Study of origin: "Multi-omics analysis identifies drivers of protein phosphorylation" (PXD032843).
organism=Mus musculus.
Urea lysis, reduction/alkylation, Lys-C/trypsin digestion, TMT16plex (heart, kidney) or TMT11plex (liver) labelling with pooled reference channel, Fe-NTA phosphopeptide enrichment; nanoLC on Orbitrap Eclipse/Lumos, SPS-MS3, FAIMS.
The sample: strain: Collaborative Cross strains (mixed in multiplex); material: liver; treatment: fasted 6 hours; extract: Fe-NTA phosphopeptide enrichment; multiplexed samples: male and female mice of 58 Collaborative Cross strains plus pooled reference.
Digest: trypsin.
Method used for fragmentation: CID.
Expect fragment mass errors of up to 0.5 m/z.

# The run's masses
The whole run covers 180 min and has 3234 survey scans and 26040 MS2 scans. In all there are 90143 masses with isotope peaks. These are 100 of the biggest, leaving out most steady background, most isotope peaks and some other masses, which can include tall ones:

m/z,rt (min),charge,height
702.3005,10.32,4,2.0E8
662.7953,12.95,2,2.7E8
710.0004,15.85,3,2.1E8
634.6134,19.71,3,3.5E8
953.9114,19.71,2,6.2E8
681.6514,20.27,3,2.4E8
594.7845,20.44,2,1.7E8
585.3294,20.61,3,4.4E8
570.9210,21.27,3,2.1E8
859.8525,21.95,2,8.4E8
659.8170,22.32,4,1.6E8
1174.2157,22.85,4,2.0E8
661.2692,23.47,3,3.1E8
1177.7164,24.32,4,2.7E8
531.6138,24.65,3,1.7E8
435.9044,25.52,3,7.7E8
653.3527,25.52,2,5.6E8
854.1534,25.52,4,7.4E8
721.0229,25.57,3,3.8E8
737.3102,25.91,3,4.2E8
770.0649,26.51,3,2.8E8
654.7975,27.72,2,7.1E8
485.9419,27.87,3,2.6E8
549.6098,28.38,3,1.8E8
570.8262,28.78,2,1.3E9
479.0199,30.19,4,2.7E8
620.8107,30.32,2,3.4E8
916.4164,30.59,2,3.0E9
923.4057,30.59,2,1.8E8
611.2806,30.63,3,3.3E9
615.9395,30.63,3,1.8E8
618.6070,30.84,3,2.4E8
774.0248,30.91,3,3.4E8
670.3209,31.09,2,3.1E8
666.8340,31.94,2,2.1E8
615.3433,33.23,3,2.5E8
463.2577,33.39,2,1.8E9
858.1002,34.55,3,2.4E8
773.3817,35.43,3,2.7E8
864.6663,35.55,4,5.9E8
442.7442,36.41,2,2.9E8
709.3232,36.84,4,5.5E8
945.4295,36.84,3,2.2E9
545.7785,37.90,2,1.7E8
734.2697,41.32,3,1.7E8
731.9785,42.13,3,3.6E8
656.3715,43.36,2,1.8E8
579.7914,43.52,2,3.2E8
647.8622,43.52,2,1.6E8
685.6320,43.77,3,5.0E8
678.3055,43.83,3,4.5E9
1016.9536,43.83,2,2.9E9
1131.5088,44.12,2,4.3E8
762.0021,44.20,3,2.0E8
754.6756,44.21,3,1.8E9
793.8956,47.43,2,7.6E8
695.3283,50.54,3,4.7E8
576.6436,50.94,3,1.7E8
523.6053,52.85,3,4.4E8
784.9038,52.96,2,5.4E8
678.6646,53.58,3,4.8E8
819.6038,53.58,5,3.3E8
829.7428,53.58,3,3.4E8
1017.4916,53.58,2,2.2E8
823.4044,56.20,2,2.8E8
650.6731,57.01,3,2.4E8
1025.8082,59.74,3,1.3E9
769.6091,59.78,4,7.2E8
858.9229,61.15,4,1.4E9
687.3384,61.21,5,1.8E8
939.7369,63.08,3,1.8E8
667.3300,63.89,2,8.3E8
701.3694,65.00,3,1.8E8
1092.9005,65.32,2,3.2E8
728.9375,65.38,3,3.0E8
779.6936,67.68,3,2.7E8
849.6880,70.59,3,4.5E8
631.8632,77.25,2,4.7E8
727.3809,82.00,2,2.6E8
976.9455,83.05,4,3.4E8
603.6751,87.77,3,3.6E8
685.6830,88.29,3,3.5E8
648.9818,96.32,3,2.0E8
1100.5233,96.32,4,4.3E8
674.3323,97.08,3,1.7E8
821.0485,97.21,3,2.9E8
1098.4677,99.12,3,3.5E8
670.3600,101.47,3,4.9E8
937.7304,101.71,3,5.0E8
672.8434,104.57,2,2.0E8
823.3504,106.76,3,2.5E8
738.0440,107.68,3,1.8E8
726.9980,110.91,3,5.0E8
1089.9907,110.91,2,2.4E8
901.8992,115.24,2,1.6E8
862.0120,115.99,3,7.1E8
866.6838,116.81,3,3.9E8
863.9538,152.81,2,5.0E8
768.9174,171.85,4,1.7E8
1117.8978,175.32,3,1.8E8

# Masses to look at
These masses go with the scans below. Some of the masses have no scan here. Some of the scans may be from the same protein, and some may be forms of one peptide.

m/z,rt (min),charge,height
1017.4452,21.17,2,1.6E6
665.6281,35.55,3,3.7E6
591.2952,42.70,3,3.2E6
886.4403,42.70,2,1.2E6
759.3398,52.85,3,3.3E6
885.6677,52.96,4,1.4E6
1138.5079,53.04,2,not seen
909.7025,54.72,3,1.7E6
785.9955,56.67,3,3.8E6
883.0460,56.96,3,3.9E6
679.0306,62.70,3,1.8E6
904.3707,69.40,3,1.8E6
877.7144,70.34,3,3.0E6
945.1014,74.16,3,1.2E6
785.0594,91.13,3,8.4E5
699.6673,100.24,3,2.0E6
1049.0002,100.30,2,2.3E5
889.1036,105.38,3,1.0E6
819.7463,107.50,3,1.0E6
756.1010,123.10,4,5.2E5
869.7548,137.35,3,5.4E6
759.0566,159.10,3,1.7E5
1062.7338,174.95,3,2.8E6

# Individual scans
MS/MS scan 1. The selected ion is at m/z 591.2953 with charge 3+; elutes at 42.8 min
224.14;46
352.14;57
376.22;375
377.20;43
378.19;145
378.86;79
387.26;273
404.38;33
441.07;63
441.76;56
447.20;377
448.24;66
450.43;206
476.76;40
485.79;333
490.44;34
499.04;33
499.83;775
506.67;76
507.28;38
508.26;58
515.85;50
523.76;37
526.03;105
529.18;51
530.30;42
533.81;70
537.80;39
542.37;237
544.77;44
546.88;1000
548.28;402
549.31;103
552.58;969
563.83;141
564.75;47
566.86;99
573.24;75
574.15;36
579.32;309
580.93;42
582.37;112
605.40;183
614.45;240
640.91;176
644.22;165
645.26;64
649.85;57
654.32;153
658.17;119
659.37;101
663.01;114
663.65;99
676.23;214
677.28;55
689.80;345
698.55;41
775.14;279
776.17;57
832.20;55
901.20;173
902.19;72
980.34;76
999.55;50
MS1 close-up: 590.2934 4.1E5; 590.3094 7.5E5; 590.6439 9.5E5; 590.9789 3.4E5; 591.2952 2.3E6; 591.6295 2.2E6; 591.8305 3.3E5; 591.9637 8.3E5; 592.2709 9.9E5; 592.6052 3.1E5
Rank 1: [+229.1629]-AVEDMGS[+79.9663]PQTAK[+229.1629], near certain, 99%
Explained peaks: 224.14 (y2^2+) | 376.22 (y1) | 377.20 (y1 isotope) | 387.26 (y5^2+) | 447.20 (y2) | 448.24 (y2 isotope) | 515.85 (y8-H3PO4^2+) | 529.18 (b3) | 548.28 (y3) | 549.31 (y3 isotope) | 563.83 (b9-H3PO4^2+) | 573.24 (y9-H3PO4^2+) | 614.45 (b10-H3PO4^2+) | 644.22 (b4) | 645.26 (b4 isotope) | 649.85 (b11-H3PO4^2+) | 654.32 (b10-H2O^2+) | 663.01 (b10^2+) | 676.23 (y4) | 677.28 (y4 isotope) | 689.80 (b11-H2O^2+) | 775.14 (b5) | 776.17 (b5 isotope) | 832.20 (b6) | 980.34 (y7-NH3)

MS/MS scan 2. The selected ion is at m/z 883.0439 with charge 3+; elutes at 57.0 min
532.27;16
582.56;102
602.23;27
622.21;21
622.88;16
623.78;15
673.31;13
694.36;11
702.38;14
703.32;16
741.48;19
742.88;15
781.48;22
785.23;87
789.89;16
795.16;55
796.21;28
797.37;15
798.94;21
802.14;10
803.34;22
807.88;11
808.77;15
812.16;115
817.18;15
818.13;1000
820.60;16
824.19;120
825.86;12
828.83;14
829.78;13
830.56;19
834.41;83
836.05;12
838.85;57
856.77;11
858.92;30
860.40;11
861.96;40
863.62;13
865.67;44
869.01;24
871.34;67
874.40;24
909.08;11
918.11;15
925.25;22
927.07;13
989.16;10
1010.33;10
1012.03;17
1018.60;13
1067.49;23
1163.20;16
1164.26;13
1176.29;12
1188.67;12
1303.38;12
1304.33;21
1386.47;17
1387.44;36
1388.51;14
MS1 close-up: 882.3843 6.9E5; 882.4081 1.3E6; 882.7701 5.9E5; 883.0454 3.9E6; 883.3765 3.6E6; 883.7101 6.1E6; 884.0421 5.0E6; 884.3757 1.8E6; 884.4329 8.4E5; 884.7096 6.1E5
Rank 1: [+229.1629]-GSDYSWSYQT[+79.9663]PPSSPSTTM[+15.9949]SR, long shot, 35% / [+229.1629]-GSDYSWSYQTPPSS[+79.9663]PSTTM[+15.9949]SR, long shot, 25% / [+229.1629]-GSDYSWSYQTPPS[+79.9663]SPSTTM[+15.9949]SR, long shot, 10%
Explained peaks, taking the likeliest candidate: 582.56 (y11^2+) | 818.13 (y14^2+) | 834.41 (b13-H3PO4^2+) | 861.96 (y15^2+) | 874.40 (b13-H2O^2+) | 925.25 (b6)

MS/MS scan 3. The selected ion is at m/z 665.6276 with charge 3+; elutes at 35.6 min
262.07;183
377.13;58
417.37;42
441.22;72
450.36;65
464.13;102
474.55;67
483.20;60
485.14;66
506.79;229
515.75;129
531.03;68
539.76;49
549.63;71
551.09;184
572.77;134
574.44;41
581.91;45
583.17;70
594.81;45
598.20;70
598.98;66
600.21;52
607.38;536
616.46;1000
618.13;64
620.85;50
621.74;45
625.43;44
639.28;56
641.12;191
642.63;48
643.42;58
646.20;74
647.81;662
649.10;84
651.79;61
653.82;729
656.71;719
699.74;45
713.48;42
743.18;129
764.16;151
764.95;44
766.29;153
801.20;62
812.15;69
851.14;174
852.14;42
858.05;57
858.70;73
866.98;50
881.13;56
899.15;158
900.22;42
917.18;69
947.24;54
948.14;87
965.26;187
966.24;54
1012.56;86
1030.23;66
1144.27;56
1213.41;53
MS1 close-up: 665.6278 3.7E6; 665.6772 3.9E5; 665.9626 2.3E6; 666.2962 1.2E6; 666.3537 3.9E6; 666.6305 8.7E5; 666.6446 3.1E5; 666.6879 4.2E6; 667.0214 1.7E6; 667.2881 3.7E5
Rank 1: [+229.1629]-SS[+79.9663]VC[+57.0215]SSLNSVNSSDSR, likely, 70% / [+229.1629]-S[+79.9663]SVC[+57.0215]SSLNSVNSSDSR, long shot, 20%
Explained peaks, taking the likeliest candidate: 262.07 (y2) | 377.13 (y3) | 464.13 (y4) | 483.20 (y9^2+) | 485.14 (b3-H3PO4) | 515.75 (b7^2+) | 539.76 (y10^2+) | 551.09 (y5) | 572.77 (b8^2+) | 607.38 (b9-H2O^2+) | 616.46 (b9^2+) | 656.71 (b10-H2O^2+) | 743.18 (b4) | 764.16 (y7) | 766.29 (b12^2+) | 812.15 (b5-H2O) | 851.14 (y8) | 852.14 (y8 isotope) | 899.15 (b6-H2O) | 900.22 (b6-H2O isotope) | 917.18 (b6) | 947.24 (y9-H2O) | 965.26 (y9) | 966.24 (y9 isotope) | 1030.23 (b7) | 1144.27 (b8) | 1213.41 (b9-H2O)

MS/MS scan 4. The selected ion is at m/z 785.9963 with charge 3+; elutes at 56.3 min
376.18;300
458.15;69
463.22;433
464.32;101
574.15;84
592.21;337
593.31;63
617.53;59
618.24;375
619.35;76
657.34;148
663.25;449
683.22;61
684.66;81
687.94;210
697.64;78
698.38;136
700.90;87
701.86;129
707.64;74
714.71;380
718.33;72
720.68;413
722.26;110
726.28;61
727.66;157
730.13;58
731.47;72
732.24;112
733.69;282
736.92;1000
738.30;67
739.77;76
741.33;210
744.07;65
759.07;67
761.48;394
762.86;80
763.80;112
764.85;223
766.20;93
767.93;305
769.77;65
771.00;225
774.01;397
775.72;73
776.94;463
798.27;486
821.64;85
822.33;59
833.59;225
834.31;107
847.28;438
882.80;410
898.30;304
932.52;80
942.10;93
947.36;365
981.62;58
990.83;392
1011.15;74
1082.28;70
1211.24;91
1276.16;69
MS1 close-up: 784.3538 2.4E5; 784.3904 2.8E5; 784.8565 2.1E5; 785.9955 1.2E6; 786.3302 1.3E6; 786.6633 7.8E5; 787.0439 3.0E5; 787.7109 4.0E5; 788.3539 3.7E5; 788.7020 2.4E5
Rank 1: [+229.1629]-DLC[+57.0215]PS[+79.9663]EAES[+79.9663]DAEAESK[+229.1629], near certain, 99%
Explained peaks: 376.18 (y1) | 458.15 (b2) | 463.22 (y2) | 464.32 (y2 isotope) | 592.21 (y3) | 593.31 (y3 isotope) | 618.24 (b3) | 619.35 (b3 isotope) | 663.25 (y4) | 698.38 (b10-H3PO4^2+) | 733.69 (b11-H3PO4^2+) | 798.27 (b12-H3PO4^2+) | 821.64 (y12^2+) | 834.31 (b13-H3PO4^2+) | 847.28 (b12^2+) | 882.80 (b13^2+) | 898.30 (b14-H3PO4^2+) | 942.10 (b15-H3PO4^2+) | 947.36 (b14^2+) | 990.83 (b15^2+) | 1082.28 (b7)

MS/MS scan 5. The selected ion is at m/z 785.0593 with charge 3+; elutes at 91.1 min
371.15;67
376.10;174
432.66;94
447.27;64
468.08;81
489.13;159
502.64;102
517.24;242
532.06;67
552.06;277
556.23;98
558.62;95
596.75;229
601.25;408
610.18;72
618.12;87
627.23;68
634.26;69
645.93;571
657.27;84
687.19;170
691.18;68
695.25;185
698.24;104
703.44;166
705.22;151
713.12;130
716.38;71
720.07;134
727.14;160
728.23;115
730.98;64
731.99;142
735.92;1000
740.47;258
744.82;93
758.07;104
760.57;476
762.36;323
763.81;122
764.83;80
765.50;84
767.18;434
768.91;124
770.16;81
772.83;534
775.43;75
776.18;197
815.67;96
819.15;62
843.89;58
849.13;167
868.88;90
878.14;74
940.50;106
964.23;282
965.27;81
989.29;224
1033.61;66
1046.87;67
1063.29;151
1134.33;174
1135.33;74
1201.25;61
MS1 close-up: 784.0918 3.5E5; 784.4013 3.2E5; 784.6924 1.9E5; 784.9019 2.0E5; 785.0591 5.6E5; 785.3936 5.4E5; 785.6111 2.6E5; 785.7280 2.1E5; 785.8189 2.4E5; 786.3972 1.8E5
Rank 1: [+229.1629]-AAALAAS[+79.9663]PASVAVDSGSELNSR, near certain, 99%
Explained peaks: 376.10 (y3) | 489.13 (y4) | 532.06 (y10^2+) | 556.23 (b4) | 596.75 (b12-H3PO4^2+) | 601.25 (b11-H2O^2+) | 618.12 (y5) | 627.23 (b5) | 645.93 (b12^2+) | 687.19 (y6-H2O or y14-H2O^2+) | 695.25 (b13^2+) | 698.24 (b6) | 705.22 (y6) | 735.92 (y15-H2O^2+) | 744.82 (y15^2+) | 762.36 (y7) | 767.18 (b7-H3PO4) | 849.13 (y8) | 940.50 (b19-H3PO4^2+) | 964.23 (y9) | 965.27 (y9 isotope) | 989.29 (b19^2+) | 1033.61 (b9) | 1063.29 (y10) | 1134.33 (y11) | 1135.33 (y11 isotope)

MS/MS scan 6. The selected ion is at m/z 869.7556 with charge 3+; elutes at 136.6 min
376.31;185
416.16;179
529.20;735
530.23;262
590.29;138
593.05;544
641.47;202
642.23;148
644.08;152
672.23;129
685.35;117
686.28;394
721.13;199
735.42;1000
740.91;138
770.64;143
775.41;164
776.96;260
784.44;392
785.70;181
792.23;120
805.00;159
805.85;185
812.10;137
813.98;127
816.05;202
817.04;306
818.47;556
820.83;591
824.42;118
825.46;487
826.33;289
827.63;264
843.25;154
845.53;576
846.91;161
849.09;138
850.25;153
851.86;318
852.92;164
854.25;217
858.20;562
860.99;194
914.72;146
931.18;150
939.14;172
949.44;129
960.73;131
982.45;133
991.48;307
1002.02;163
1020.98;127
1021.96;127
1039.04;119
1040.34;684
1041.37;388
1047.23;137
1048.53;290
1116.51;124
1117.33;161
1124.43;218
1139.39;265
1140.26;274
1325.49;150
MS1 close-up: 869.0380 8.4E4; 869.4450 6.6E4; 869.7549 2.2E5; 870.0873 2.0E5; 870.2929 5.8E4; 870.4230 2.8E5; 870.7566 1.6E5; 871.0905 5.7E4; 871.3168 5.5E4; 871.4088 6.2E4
Rank 1: [+229.1629]-SFGS[+79.9663]GTELGHWVTTPPDIPGSR, toss-up, 40% / [+229.1629]-S[+79.9663]FGSGTELGHWVTTPPDIPGSR, long shot, 35% / [+229.1629]-SFGSGT[+79.9663]ELGHWVTTPPDIPGSR, long shot, 20%
Explained peaks, taking the likeliest candidate: 416.16 (y4) | 529.20 (y5) | 530.23 (y5 isotope) | 593.05 (b10-H3PO4^2+) | 644.08 (y6) | 686.28 (b11-H3PO4^2+) | 775.41 (b12-H2O^2+) | 784.44 (b12^2+) | 785.70 (b13-H3PO4^2+) | 817.04 (y15^2+) | 960.73 (y18^2+) | 982.45 (b16^2+) | 991.48 (b17-H3PO4^2+) | 1040.34 (y10) | 1041.37 (y10 isotope) | 1124.43 (b20-H3PO4^2+) | 1139.39 (y11) | 1325.49 (y12)

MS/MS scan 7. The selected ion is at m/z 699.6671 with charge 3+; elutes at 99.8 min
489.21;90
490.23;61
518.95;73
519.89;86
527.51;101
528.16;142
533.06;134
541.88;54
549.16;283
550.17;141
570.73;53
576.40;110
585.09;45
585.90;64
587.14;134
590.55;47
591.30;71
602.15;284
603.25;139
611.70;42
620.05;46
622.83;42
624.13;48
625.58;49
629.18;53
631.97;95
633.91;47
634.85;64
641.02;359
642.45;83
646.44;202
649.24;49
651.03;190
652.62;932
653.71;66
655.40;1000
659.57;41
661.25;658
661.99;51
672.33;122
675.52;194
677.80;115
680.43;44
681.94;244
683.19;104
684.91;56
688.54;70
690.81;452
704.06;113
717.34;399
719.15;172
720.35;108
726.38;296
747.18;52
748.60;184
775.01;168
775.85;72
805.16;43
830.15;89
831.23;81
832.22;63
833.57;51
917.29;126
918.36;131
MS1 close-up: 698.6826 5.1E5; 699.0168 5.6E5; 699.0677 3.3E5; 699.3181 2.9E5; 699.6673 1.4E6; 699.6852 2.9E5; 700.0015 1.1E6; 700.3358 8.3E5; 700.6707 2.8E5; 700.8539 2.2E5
Rank 1: [+229.1629]-GFDTS[+79.9663]PEHSLDLGISGR, very likely, 90% / [+229.1629]-GFDT[+79.9663]SPEHSLDLGISGR, long shot, 5%
Explained peaks, taking the likeliest candidate: 489.21 (y5) | 541.88 (b8-H3PO4^2+) | 549.16 (b3) | 602.15 (y6) | 603.25 (y6 isotope) | 641.02 (y12^2+) | 690.81 (b10^2+) | 717.34 (y7) | 719.15 (b5-H3PO4) | 775.01 (y14^2+) | 830.15 (y8) | 917.29 (y9)

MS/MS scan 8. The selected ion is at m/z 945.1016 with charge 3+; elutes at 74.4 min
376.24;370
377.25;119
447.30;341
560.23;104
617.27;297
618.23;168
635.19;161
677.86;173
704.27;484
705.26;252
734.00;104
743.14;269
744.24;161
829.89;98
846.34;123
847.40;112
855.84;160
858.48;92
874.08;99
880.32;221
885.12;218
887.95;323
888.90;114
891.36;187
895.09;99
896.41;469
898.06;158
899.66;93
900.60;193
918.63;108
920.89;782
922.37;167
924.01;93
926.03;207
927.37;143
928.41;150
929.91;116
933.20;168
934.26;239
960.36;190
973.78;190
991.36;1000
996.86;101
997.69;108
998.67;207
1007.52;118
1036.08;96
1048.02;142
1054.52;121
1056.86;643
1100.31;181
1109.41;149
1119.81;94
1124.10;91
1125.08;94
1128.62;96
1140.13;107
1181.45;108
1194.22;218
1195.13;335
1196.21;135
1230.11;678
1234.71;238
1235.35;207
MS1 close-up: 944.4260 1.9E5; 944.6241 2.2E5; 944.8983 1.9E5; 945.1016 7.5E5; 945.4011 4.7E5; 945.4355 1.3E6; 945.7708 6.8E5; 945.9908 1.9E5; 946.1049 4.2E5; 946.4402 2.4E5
Rank 1: [+229.1629]-SEDS[+79.9663]IGPEAGC[+57.0215]EEEGSSVSGLAK[+229.1629], long shot, 30% / [+229.1629]-SEDSIGPEAGC[+57.0215]EEEGSS[+79.9663]VSGLAK[+229.1629], long shot, 25% / [+229.1629]-SEDSIGPEAGC[+57.0215]EEEGS[+79.9663]SVSGLAK[+229.1629], long shot, 15% / [+229.1629]-S[+79.9663]EDSIGPEAGC[+57.0215]EEEGSSVSGLAK[+229.1629], long shot, 15%
Explained peaks, taking the likeliest candidate: 376.24 (y1) | 377.25 (y1 isotope) | 447.30 (y2) | 560.23 (y3) | 617.27 (y4) | 704.27 (y5) | 705.26 (y5 isotope) | 880.32 (b6-H2O or b15-H3PO4^2+) | 898.06 (b6) | 996.86 (y18^2+) | 1194.22 (b21^2+ or y21^2+)

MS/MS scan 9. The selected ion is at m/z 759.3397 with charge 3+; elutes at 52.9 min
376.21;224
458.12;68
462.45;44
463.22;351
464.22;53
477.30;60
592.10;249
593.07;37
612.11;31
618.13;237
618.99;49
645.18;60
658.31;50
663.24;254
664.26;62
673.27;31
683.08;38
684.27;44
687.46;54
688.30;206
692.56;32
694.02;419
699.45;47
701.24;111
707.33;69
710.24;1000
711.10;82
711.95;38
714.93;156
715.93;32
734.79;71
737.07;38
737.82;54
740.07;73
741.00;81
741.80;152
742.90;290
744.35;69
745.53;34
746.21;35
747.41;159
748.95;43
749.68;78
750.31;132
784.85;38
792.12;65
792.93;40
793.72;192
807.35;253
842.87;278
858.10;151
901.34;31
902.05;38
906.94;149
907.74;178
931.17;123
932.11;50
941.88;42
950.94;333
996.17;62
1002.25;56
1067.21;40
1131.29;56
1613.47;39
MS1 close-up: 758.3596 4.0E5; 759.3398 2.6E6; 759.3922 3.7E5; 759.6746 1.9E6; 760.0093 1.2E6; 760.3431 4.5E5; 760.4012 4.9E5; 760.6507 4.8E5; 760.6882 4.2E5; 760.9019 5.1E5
Against scan 4, the neutral mass is about 79.97 Da lighter. Shared peaks include that scan's b2, b3, y1, y2, y3 and y4. Shifted by that mass, divided by the ion's charge: scan 4's b7 to 1002.25, b12^2+ to 807.35, b13^2+ to 842.87, b14^2+ to 907.74, b15^2+ to 950.94.
Rank 1: [+229.1629]-DLC[+57.0215]PSEAES[+79.9663]DAEAESK[+229.1629], near certain, 99%
Explained peaks: 376.21 (y1) | 458.12 (b2) | 463.22 (y2) | 464.22 (y2 isotope) | 592.10 (y3) | 593.07 (y3 isotope) | 618.13 (b3) | 618.99 (b3 isotope) | 645.18 (y4-H2O) | 658.31 (b10-H3PO4^2+) | 663.24 (y4) | 664.26 (y4 isotope) | 673.27 (y10^2+) | 694.02 (b11-H3PO4^2+) | 707.33 (b10^2+) | 737.82 (y11^2+) | 742.90 (b11^2+) | 792.12 (y5) | 792.93 (y5 isotope) | 793.72 (b13-H3PO4^2+) | 807.35 (b12^2+) | 842.87 (b13^2+) | 858.10 (b14-H3PO4^2+) | 907.74 (b14^2+) | 931.17 (b6) | 932.11 (b6 isotope) | 941.88 (b15-H2O^2+) | 950.94 (b15^2+) | 1002.25 (b7) | 1131.29 (b8) | 1613.47 (b12)

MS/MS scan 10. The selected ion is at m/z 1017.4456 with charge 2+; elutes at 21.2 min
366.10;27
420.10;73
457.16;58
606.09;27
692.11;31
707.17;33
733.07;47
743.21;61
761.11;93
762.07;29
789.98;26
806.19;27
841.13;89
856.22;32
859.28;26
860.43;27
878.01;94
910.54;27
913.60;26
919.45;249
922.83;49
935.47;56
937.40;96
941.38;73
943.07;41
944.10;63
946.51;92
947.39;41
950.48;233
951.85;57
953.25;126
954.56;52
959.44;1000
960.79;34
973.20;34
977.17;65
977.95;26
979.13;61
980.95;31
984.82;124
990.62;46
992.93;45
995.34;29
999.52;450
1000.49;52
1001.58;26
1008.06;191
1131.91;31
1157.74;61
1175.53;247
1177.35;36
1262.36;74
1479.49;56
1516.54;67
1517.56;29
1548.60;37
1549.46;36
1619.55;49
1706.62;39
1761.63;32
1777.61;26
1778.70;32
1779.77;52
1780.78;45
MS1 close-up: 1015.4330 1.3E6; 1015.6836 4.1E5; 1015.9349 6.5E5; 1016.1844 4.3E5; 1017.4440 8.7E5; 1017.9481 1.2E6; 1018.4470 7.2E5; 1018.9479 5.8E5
Rank 1: [+229.1629]-SAS[+79.9663]C[+57.0215]GSPLSGNTGEGTSR, toss-up, 55% / [+229.1629]-S[+79.9663]ASC[+57.0215]GSPLSGNTGEGTSR, long shot, 25% / [+229.1629]-SASC[+57.0215]GS[+79.9663]PLSGNTGEGTSR, long shot, 20%
Explained peaks, taking the likeliest candidate: 420.10 (y4) | 457.16 (b3-H3PO4) | 606.09 (y6) | 707.17 (y7) | 761.11 (b6-H3PO4) | 762.07 (b6-H3PO4 isotope) | 841.13 (b6-H2O) | 878.01 (y9) | 1008.06 (precursor-H2O^2+) | 1175.53 (y12) | 1262.36 (y13) | 1479.49 (y15) | 1516.54 (b14-H3PO4) | 1517.56 (b14-H3PO4 isotope) | 1548.60 (y16-H3PO4) | 1549.46 (y16-H3PO4 isotope) | 1619.55 (y17-H3PO4) | 1761.63 (b17-H3PO4)

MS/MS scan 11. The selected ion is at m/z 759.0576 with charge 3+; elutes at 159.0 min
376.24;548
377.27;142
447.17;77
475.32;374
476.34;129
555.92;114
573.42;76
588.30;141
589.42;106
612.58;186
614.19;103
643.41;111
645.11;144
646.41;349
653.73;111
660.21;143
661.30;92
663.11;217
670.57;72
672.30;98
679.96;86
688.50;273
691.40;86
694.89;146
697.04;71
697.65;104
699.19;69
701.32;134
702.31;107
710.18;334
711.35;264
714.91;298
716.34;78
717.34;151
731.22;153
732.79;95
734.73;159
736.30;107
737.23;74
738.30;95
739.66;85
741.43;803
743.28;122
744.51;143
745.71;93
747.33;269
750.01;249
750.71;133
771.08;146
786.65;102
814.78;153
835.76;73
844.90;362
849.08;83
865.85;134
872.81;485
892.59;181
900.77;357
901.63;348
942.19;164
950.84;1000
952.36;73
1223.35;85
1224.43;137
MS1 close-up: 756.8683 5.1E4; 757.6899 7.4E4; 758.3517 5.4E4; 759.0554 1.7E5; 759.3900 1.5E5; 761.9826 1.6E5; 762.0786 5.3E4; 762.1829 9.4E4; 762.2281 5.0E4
Rank 1: [+229.1629]-DGDESS[+79.9663]PILTSFELVK[+229.1629], very likely, 85% / [+229.1629]-DGDES[+79.9663]SPILTSFELVK[+229.1629], long shot, 10%
Explained peaks, taking the likeliest candidate: 376.24 (y1) | 377.27 (y1 isotope) | 475.32 (y2) | 476.34 (y2 isotope) | 555.92 (b8^2+) | 588.30 (y3) | 612.58 (b9^2+) | 646.41 (b4) | 663.11 (b10^2+) | 688.50 (y10^2+) | 716.34 (b5-NH3) | 717.34 (y4) | 900.77 (b14^2+) | 950.84 (b15^2+) | 1223.35 (b9)

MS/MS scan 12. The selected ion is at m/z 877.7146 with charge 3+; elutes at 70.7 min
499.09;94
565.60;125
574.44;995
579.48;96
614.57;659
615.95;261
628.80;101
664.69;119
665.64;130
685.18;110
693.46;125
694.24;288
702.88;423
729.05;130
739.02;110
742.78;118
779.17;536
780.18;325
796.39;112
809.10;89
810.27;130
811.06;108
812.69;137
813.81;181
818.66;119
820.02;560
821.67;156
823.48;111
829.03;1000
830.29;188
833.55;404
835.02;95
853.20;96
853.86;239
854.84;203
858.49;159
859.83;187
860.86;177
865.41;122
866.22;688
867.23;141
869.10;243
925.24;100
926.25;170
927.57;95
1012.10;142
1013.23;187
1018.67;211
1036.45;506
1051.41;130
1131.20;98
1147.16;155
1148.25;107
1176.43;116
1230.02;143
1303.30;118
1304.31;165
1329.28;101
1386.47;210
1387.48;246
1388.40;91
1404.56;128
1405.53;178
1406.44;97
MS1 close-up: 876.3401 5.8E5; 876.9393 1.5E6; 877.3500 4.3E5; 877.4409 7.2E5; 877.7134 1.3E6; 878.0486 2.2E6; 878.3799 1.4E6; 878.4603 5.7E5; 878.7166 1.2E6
Rank 1: [+229.1629]-GSDYSWSYQTPPSS[+79.9663]PSTTMSR, toss-up, 50% / [+229.1629]-GSDYSWSYQTPPS[+79.9663]SPSTTMSR, long shot, 35%
Explained peaks, taking the likeliest candidate: 565.60 (y10^2+ or y11-H3PO4^2+) | 614.57 (y11^2+) | 615.95 (y12-H3PO4^2+) | 664.69 (y12^2+) | 702.88 (b10^2+) | 729.05 (y13^2+) | 779.17 (y7) | 780.18 (y7 isotope) | 810.27 (y14^2+) | 853.86 (y15^2+) | 925.24 (b6) | 1404.56 (b10)

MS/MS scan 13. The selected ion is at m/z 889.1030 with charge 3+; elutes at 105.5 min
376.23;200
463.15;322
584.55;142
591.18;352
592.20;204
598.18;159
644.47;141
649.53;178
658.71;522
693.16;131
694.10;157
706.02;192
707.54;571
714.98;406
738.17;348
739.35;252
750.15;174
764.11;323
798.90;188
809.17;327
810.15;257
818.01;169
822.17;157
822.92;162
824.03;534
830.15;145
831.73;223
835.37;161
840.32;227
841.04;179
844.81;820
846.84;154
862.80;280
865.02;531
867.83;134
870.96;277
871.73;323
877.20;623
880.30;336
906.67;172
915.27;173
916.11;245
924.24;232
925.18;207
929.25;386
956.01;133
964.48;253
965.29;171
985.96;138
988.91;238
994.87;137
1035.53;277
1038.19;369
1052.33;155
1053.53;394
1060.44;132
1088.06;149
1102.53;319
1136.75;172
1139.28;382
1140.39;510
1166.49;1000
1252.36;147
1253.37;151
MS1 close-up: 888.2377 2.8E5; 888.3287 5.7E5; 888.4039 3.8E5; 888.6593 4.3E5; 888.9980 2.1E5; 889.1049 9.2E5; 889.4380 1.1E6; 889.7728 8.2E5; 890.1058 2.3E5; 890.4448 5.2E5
Rank 1: [+229.1629]-LSS[+79.9663]VSSHDSGFISQDAFQSK[+229.1629], long shot, 25% / [+229.1629]-LS[+79.9663]SVSSHDSGFISQDAFQSK[+229.1629], long shot, 25% / [+229.1629]-LSSVS[+79.9663]SHDSGFISQDAFQSK[+229.1629], long shot, 25% / [+229.1629]-LSSVSS[+79.9663]HDSGFISQDAFQSK[+229.1629], long shot, 15%
Explained peaks, taking the likeliest candidate: 376.23 (y1) | 463.15 (y2) | 584.55 (b10-H3PO4^2+) | 591.18 (y3) | 598.18 (b4-H3PO4) | 707.54 (b11^2+) | 714.98 (b12-H3PO4^2+) | 738.17 (y4) | 764.11 (b12^2+) | 809.17 (y5) | 822.17 (b14-H3PO4^2+) | 830.15 (y13^2+) | 871.73 (b14^2+) | 915.27 (b16-H3PO4^2+) | 924.24 (y6) | 929.25 (b15^2+) | 964.48 (b16^2+) | 988.91 (b17-H3PO4^2+) | 1038.19 (b17^2+) | 1052.33 (y7) | 1139.28 (y8) | 1252.36 (y9)

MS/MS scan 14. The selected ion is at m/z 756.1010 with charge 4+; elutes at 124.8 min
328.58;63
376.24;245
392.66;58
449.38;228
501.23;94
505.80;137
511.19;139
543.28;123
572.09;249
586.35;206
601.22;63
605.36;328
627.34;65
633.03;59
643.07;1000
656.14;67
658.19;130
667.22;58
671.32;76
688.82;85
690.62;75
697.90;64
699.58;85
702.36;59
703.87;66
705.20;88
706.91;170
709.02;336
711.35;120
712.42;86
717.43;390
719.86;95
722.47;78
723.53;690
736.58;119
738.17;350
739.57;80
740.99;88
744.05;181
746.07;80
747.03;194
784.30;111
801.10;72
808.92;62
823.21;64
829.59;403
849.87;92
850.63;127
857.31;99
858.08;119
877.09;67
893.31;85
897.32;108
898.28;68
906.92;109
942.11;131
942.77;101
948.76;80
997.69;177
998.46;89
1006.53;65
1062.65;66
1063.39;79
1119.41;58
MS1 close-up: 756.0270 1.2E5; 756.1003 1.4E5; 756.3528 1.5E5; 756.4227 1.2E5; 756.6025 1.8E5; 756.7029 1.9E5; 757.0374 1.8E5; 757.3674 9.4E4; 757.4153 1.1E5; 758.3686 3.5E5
Rank 1: [+229.1629]-GAANLQLIQALSDSEEEHDS[+79.9663]AWDGR, toss-up, 40% / [+229.1629]-GAANLQLIQALSDS[+79.9663]EEEHDSAWDGR, long shot, 25% / [+229.1629]-GAANLQLIQALS[+79.9663]DSEEEHDSAWDGR, long shot, 25%
Explained peaks, taking the likeliest candidate: 543.28 (b4) | 586.35 (y5-H2O) | 605.36 (y15^3+ or b10^2+) | 709.02 (y18^3+) | 784.30 (b6) | 850.63 (y14^2+) | 858.08 (y15-H3PO4^2+) | 906.92 (y15^2+) | 942.77 (y16^2+) | 1119.41 (y19^2+)

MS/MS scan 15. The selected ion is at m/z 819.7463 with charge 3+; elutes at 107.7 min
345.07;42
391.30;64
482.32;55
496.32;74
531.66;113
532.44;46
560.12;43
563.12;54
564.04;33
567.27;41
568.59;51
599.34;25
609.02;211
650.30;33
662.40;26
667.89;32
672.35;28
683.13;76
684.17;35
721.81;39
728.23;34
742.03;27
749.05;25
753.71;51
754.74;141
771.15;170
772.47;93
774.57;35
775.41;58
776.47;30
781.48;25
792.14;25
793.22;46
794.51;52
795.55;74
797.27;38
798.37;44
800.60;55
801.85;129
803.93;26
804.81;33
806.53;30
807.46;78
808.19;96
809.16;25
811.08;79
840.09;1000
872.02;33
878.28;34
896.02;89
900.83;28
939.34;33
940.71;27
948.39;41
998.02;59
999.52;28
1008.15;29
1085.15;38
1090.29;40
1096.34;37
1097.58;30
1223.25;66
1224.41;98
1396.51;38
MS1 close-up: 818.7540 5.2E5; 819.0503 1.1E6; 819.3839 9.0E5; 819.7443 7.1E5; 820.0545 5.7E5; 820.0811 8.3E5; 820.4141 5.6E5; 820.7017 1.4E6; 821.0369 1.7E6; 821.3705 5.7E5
Rank 1: [+229.1629]-DLRS[+79.9663]PLAATPTFVTDSETAR, near certain, 98%
Explained peaks: 345.07 (b1) | 531.66 (b7^2+) | 609.02 (b9-H2O^2+) | 667.89 (b11-H3PO4^2+) | 840.09 (b13^2+) | 1008.15 (y19-H3PO4^2+)

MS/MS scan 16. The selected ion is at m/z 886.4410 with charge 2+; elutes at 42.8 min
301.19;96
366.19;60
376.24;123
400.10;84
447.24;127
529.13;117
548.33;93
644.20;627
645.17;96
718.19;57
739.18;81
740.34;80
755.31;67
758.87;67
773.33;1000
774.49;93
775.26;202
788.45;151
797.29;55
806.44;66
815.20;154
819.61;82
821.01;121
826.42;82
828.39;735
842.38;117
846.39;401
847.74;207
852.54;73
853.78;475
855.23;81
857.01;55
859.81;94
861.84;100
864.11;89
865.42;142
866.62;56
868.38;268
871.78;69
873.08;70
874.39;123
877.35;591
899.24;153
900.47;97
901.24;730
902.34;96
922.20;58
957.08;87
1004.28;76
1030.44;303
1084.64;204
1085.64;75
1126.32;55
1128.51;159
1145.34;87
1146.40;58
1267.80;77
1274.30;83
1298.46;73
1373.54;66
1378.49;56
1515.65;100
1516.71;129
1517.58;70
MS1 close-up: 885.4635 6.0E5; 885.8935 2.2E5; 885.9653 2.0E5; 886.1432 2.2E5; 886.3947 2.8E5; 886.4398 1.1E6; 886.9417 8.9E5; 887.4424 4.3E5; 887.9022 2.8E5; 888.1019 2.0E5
Same neutral mass as scan 1, at another charge and at about the same time. Recurring here: that scan's b3, b4, b5, y1, y2 and y3.
Rank 1: [+229.1629]-AVEDMGS[+79.9663]PQTAK[+229.1629], near certain, 98%
Explained peaks: 301.19 (b1) | 376.24 (y1) | 400.10 (b2) | 447.24 (y2) | 529.13 (b3) | 548.33 (y3) | 644.20 (b4) | 645.17 (b4 isotope) | 755.31 (y5-H2O) | 773.33 (y5) | 774.49 (y5 isotope) | 775.26 (b5) | 842.38 (y6-H3PO4) | 877.35 (precursor-H2O^2+) | 901.24 (b7-H3PO4) | 902.34 (b7-H3PO4 isotope) | 922.20 (y6-H2O) | 1030.44 (y8-H3PO4) | 1126.32 (b9-H3PO4) | 1128.51 (y8) | 1145.34 (y9-H3PO4) | 1146.40 (y9-H3PO4 isotope) | 1298.46 (b11-H3PO4) | 1373.54 (y11-H3PO4) | 1378.49 (b11-H2O)

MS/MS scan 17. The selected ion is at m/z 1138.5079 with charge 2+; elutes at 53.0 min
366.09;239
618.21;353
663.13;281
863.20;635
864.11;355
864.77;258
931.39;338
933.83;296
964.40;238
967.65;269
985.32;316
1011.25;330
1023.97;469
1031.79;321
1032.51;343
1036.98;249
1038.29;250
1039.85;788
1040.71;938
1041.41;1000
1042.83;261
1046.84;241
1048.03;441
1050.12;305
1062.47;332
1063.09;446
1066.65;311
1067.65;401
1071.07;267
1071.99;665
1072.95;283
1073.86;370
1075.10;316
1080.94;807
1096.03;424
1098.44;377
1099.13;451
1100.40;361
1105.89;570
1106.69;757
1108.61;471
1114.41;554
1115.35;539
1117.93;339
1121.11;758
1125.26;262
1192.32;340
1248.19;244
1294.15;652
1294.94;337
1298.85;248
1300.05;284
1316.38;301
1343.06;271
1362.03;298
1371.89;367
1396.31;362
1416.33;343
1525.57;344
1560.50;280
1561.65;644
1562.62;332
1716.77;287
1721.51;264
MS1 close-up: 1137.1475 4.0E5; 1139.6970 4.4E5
Same neutral mass as scan 9, in a different charge state and at about the same time. The peaks in common include scan 9's b3, b6 and y4.
Rank 1: [+229.1629]-DLC[+57.0215]PSEAES[+79.9663]DAEAESK[+229.1629], likely, 75% / [+229.1629]-DLC[+57.0215]PS[+79.9663]EAESDAEAESK[+229.1629], long shot, 15%
Explained peaks, taking the likeliest candidate: 618.21 (b3) | 663.13 (y4) | 931.39 (b6) | 1560.50 (y13-H3PO4) | 1561.65 (y12) | 1562.62 (y12 isotope)

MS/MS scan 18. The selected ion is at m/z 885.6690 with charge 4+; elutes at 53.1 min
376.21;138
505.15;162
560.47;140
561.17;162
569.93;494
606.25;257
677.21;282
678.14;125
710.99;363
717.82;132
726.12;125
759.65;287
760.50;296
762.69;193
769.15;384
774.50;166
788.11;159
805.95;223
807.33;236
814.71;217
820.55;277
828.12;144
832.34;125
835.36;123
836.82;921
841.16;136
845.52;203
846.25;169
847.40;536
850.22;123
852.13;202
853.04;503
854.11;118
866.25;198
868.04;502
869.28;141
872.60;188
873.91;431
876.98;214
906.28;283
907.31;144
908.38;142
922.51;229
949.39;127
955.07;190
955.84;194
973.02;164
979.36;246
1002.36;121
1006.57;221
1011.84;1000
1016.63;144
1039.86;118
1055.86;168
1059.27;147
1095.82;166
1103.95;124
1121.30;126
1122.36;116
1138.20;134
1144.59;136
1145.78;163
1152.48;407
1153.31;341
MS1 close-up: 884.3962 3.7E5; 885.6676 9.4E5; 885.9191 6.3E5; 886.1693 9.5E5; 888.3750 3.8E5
Rank 1: [+229.1629]-DC[+57.0215]PDHSQS[+79.9663]PGQPSK[+229.1629]DEDTLTEATEK[+229.1629], likely, 75% / [+229.1629]-DC[+57.0215]PDHS[+79.9663]QSPGQPSK[+229.1629]DEDTLTEATEK[+229.1629], long shot, 25%
Explained peaks, taking the likeliest candidate: 376.21 (y1) | 505.15 (y2 or b2) | 569.93 (b8-H3PO4^2+) | 606.25 (y3) | 677.21 (y4) | 678.14 (y4 isotope) | 710.99 (b11-H3PO4^2+) | 759.65 (b11^2+ or b12-H3PO4^2+) | 1011.84 (y14^2+) | 1121.30 (y8) | 1152.48 (y17^2+ or b16^2+)

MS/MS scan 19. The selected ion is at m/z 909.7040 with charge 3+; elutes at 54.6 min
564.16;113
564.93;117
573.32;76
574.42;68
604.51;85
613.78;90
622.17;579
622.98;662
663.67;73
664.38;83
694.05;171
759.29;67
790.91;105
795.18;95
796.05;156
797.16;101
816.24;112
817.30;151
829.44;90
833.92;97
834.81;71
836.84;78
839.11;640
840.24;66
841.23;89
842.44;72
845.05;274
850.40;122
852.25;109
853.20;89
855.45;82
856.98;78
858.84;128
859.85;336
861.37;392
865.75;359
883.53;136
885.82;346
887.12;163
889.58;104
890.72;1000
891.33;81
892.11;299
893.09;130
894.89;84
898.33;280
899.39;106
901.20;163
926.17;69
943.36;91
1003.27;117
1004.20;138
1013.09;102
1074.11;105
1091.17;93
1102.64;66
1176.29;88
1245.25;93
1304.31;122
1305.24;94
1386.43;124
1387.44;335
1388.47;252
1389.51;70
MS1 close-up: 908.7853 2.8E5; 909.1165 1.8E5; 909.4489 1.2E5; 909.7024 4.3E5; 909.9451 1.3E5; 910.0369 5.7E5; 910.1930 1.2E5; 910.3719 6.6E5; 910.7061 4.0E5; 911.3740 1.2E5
Rank 1: [+229.1629]-GSDYS[+79.9663]WSYQTPPSS[+79.9663]PSTTM[+15.9949]SR, long shot, 15% / [+229.1629]-GSDYSWS[+79.9663]YQTPPSS[+79.9663]PSTTM[+15.9949]SR, long shot, 10% / [+229.1629]-GS[+79.9663]DYSWSYQTPPSS[+79.9663]PSTTM[+15.9949]SR, long shot, 5% / [+229.1629]-GSDYSWSYQT[+79.9663]PPSS[+79.9663]PSTTM[+15.9949]SR, long shot, 5%
Explained peaks, taking the likeliest candidate: 573.32 (y11-H3PO4^2+) | 622.17 (y11^2+) | 694.05 (b10-H3PO4^2+) | 790.91 (b12-H3PO4^2+) | 795.18 (y7) | 883.53 (b13^2+)

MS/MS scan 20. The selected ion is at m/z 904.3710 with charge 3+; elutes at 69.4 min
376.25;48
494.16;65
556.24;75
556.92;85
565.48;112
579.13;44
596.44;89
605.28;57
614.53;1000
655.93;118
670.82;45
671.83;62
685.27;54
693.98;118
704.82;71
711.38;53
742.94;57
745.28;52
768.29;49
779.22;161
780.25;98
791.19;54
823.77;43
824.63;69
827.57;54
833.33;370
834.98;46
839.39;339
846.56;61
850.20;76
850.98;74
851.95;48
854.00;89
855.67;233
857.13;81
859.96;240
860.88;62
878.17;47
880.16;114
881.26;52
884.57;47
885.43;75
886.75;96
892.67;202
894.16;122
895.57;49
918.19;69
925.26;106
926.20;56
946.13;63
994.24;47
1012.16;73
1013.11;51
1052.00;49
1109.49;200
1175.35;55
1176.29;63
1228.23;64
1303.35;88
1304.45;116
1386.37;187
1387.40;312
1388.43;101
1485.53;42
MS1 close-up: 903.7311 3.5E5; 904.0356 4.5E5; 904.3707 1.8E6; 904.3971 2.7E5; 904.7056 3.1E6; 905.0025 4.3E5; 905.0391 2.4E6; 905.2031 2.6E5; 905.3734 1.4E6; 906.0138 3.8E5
Rank 1: [+229.1629]-GSDYSWSYQT[+79.9663]PPSS[+79.9663]PSTTMSR, likely, 65% / [+229.1629]-GSDYSWS[+79.9663]YQTPPSS[+79.9663]PSTTMSR, long shot, 5% / [+229.1629]-GSDYSWSYQT[+79.9663]PPS[+79.9663]SPSTTMSR, long shot, 5%
Explained peaks, taking the likeliest candidate: 494.16 (y4) | 565.48 (y10^2+ or y11-H3PO4^2+) | 614.53 (y11^2+) | 655.93 (y12-H3PO4^2+) | 693.98 (b10-H3PO4^2+) | 704.82 (y12^2+) | 779.22 (y7) | 780.25 (y7 isotope) | 839.39 (b12^2+) | 850.20 (y14^2+) | 894.16 (y15^2+) | 925.26 (b6) | 926.20 (b6 isotope) | 946.13 (y8) | 994.24 (b7-H2O) | 1012.16 (b7) | 1013.11 (b7 isotope) | 1109.49 (b17^2+) | 1175.35 (b8) | 1176.29 (b19-H3PO4^2+) | 1303.35 (b9) | 1386.37 (b10-H3PO4)

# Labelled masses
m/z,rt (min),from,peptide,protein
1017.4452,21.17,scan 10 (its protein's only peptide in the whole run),[+229.1629]-SAS[+79.9663]C[+57.0215]GSPLSGNTGEGTSR (site uncertain),Rgl2 (rests on one peptide)
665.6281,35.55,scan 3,[+229.1629]-SS[+79.9663]VC[+57.0215]SSLNSVNSSDSR (site uncertain),Mtss1
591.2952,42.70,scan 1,[+229.1629]-AVEDMGS[+79.9663]PQTAK[+229.1629],Cluh
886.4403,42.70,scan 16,[+229.1629]-AVEDMGS[+79.9663]PQTAK[+229.1629],Cluh
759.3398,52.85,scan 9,[+229.1629]-DLC[+57.0215]PSEAES[+79.9663]DAEAESK[+229.1629],Tbx3
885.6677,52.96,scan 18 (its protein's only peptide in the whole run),[+229.1629]-DC[+57.0215]PDHSQS[+79.9663]PGQPSK[+229.1629]DEDTLTEATEK[+229.1629] (site uncertain),Zbtb11 (rests on one peptide)
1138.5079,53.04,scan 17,[+229.1629]-DLC[+57.0215]PSEAES[+79.9663]DAEAESK[+229.1629] (site uncertain),Tbx3
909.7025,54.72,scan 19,[+229.1629]-GSDYS[+79.9663]WSYQTPPSS[+79.9663]PSTTM[+15.9949]SR (only a guess),"Mtss1, if the peptide is right"
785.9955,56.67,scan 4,[+229.1629]-DLC[+57.0215]PS[+79.9663]EAES[+79.9663]DAEAESK[+229.1629],Tbx3
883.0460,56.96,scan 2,[+229.1629]-GSDYSWSYQT[+79.9663]PPSSPSTTM[+15.9949]SR (only a guess),"Mtss1, if the peptide is right"
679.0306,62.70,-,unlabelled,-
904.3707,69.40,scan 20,[+229.1629]-GSDYSWSYQT[+79.9663]PPSS[+79.9663]PSTTMSR (uncertain),"Mtss1, if the peptide is right"
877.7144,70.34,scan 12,[+229.1629]-GSDYSWSYQTPPSS[+79.9663]PSTTMSR (site uncertain),Mtss1
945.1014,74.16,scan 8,[+229.1629]-SEDS[+79.9663]IGPEAGC[+57.0215]EEEGSSVSGLAK[+229.1629] (site uncertain),Cluh
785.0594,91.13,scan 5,[+229.1629]-AAALAAS[+79.9663]PASVAVDSGSELNSR,Tbx3
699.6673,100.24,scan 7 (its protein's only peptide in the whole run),[+229.1629]-GFDTS[+79.9663]PEHSLDLGISGR (site uncertain),Ep400 (rests on one peptide)
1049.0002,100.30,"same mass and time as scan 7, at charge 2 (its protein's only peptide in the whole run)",[+229.1629]-GFDTS[+79.9663]PEHSLDLGISGR (site uncertain),Ep400 (rests on one peptide)
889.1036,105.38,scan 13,[+229.1629]-LSS[+79.9663]VSSHDSGFISQDAFQSK[+229.1629] (site uncertain),Mtss1
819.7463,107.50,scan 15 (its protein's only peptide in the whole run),[+229.1629]-DLRS[+79.9663]PLAATPTFVTDSETAR,Nr2c1 (rests on one peptide)
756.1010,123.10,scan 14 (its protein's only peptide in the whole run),[+229.1629]-GAANLQLIQALSDSEEEHDS[+79.9663]AWDGR (site uncertain),Dcaf11 (rests on one peptide)
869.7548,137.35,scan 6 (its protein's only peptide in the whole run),[+229.1629]-SFGS[+79.9663]GTELGHWVTTPPDIPGSR (site uncertain),Slc25a46 (rests on one peptide)
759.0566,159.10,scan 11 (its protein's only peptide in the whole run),[+229.1629]-DGDESS[+79.9663]PILTSFELVK[+229.1629] (site uncertain),Pik3c3 (rests on one peptide)
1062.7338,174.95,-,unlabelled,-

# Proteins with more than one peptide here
- Scans 1, 8 and 16: 2 peptides of Clustered mitochondria protein homolog (Cluh, Q5SW19). These scans cover residues 655-677 and 1294-1305 of its 1315 residues.
- Scans 3, 12 and 13: 3 peptides of Protein MTSS 1 (Mtss1, Q8R1S4). These scans cover residues 253-273, 275-290 and 318-337 of its 759 residues. Scans 2, 19 and 20 may belong here too.
- Scans 4, 5, 9 and 17: 2 peptides of T-box transcription factor TBX3 (Tbx3, P70324). These scans cover residues 365-380 and 672-693 of its 741 residues.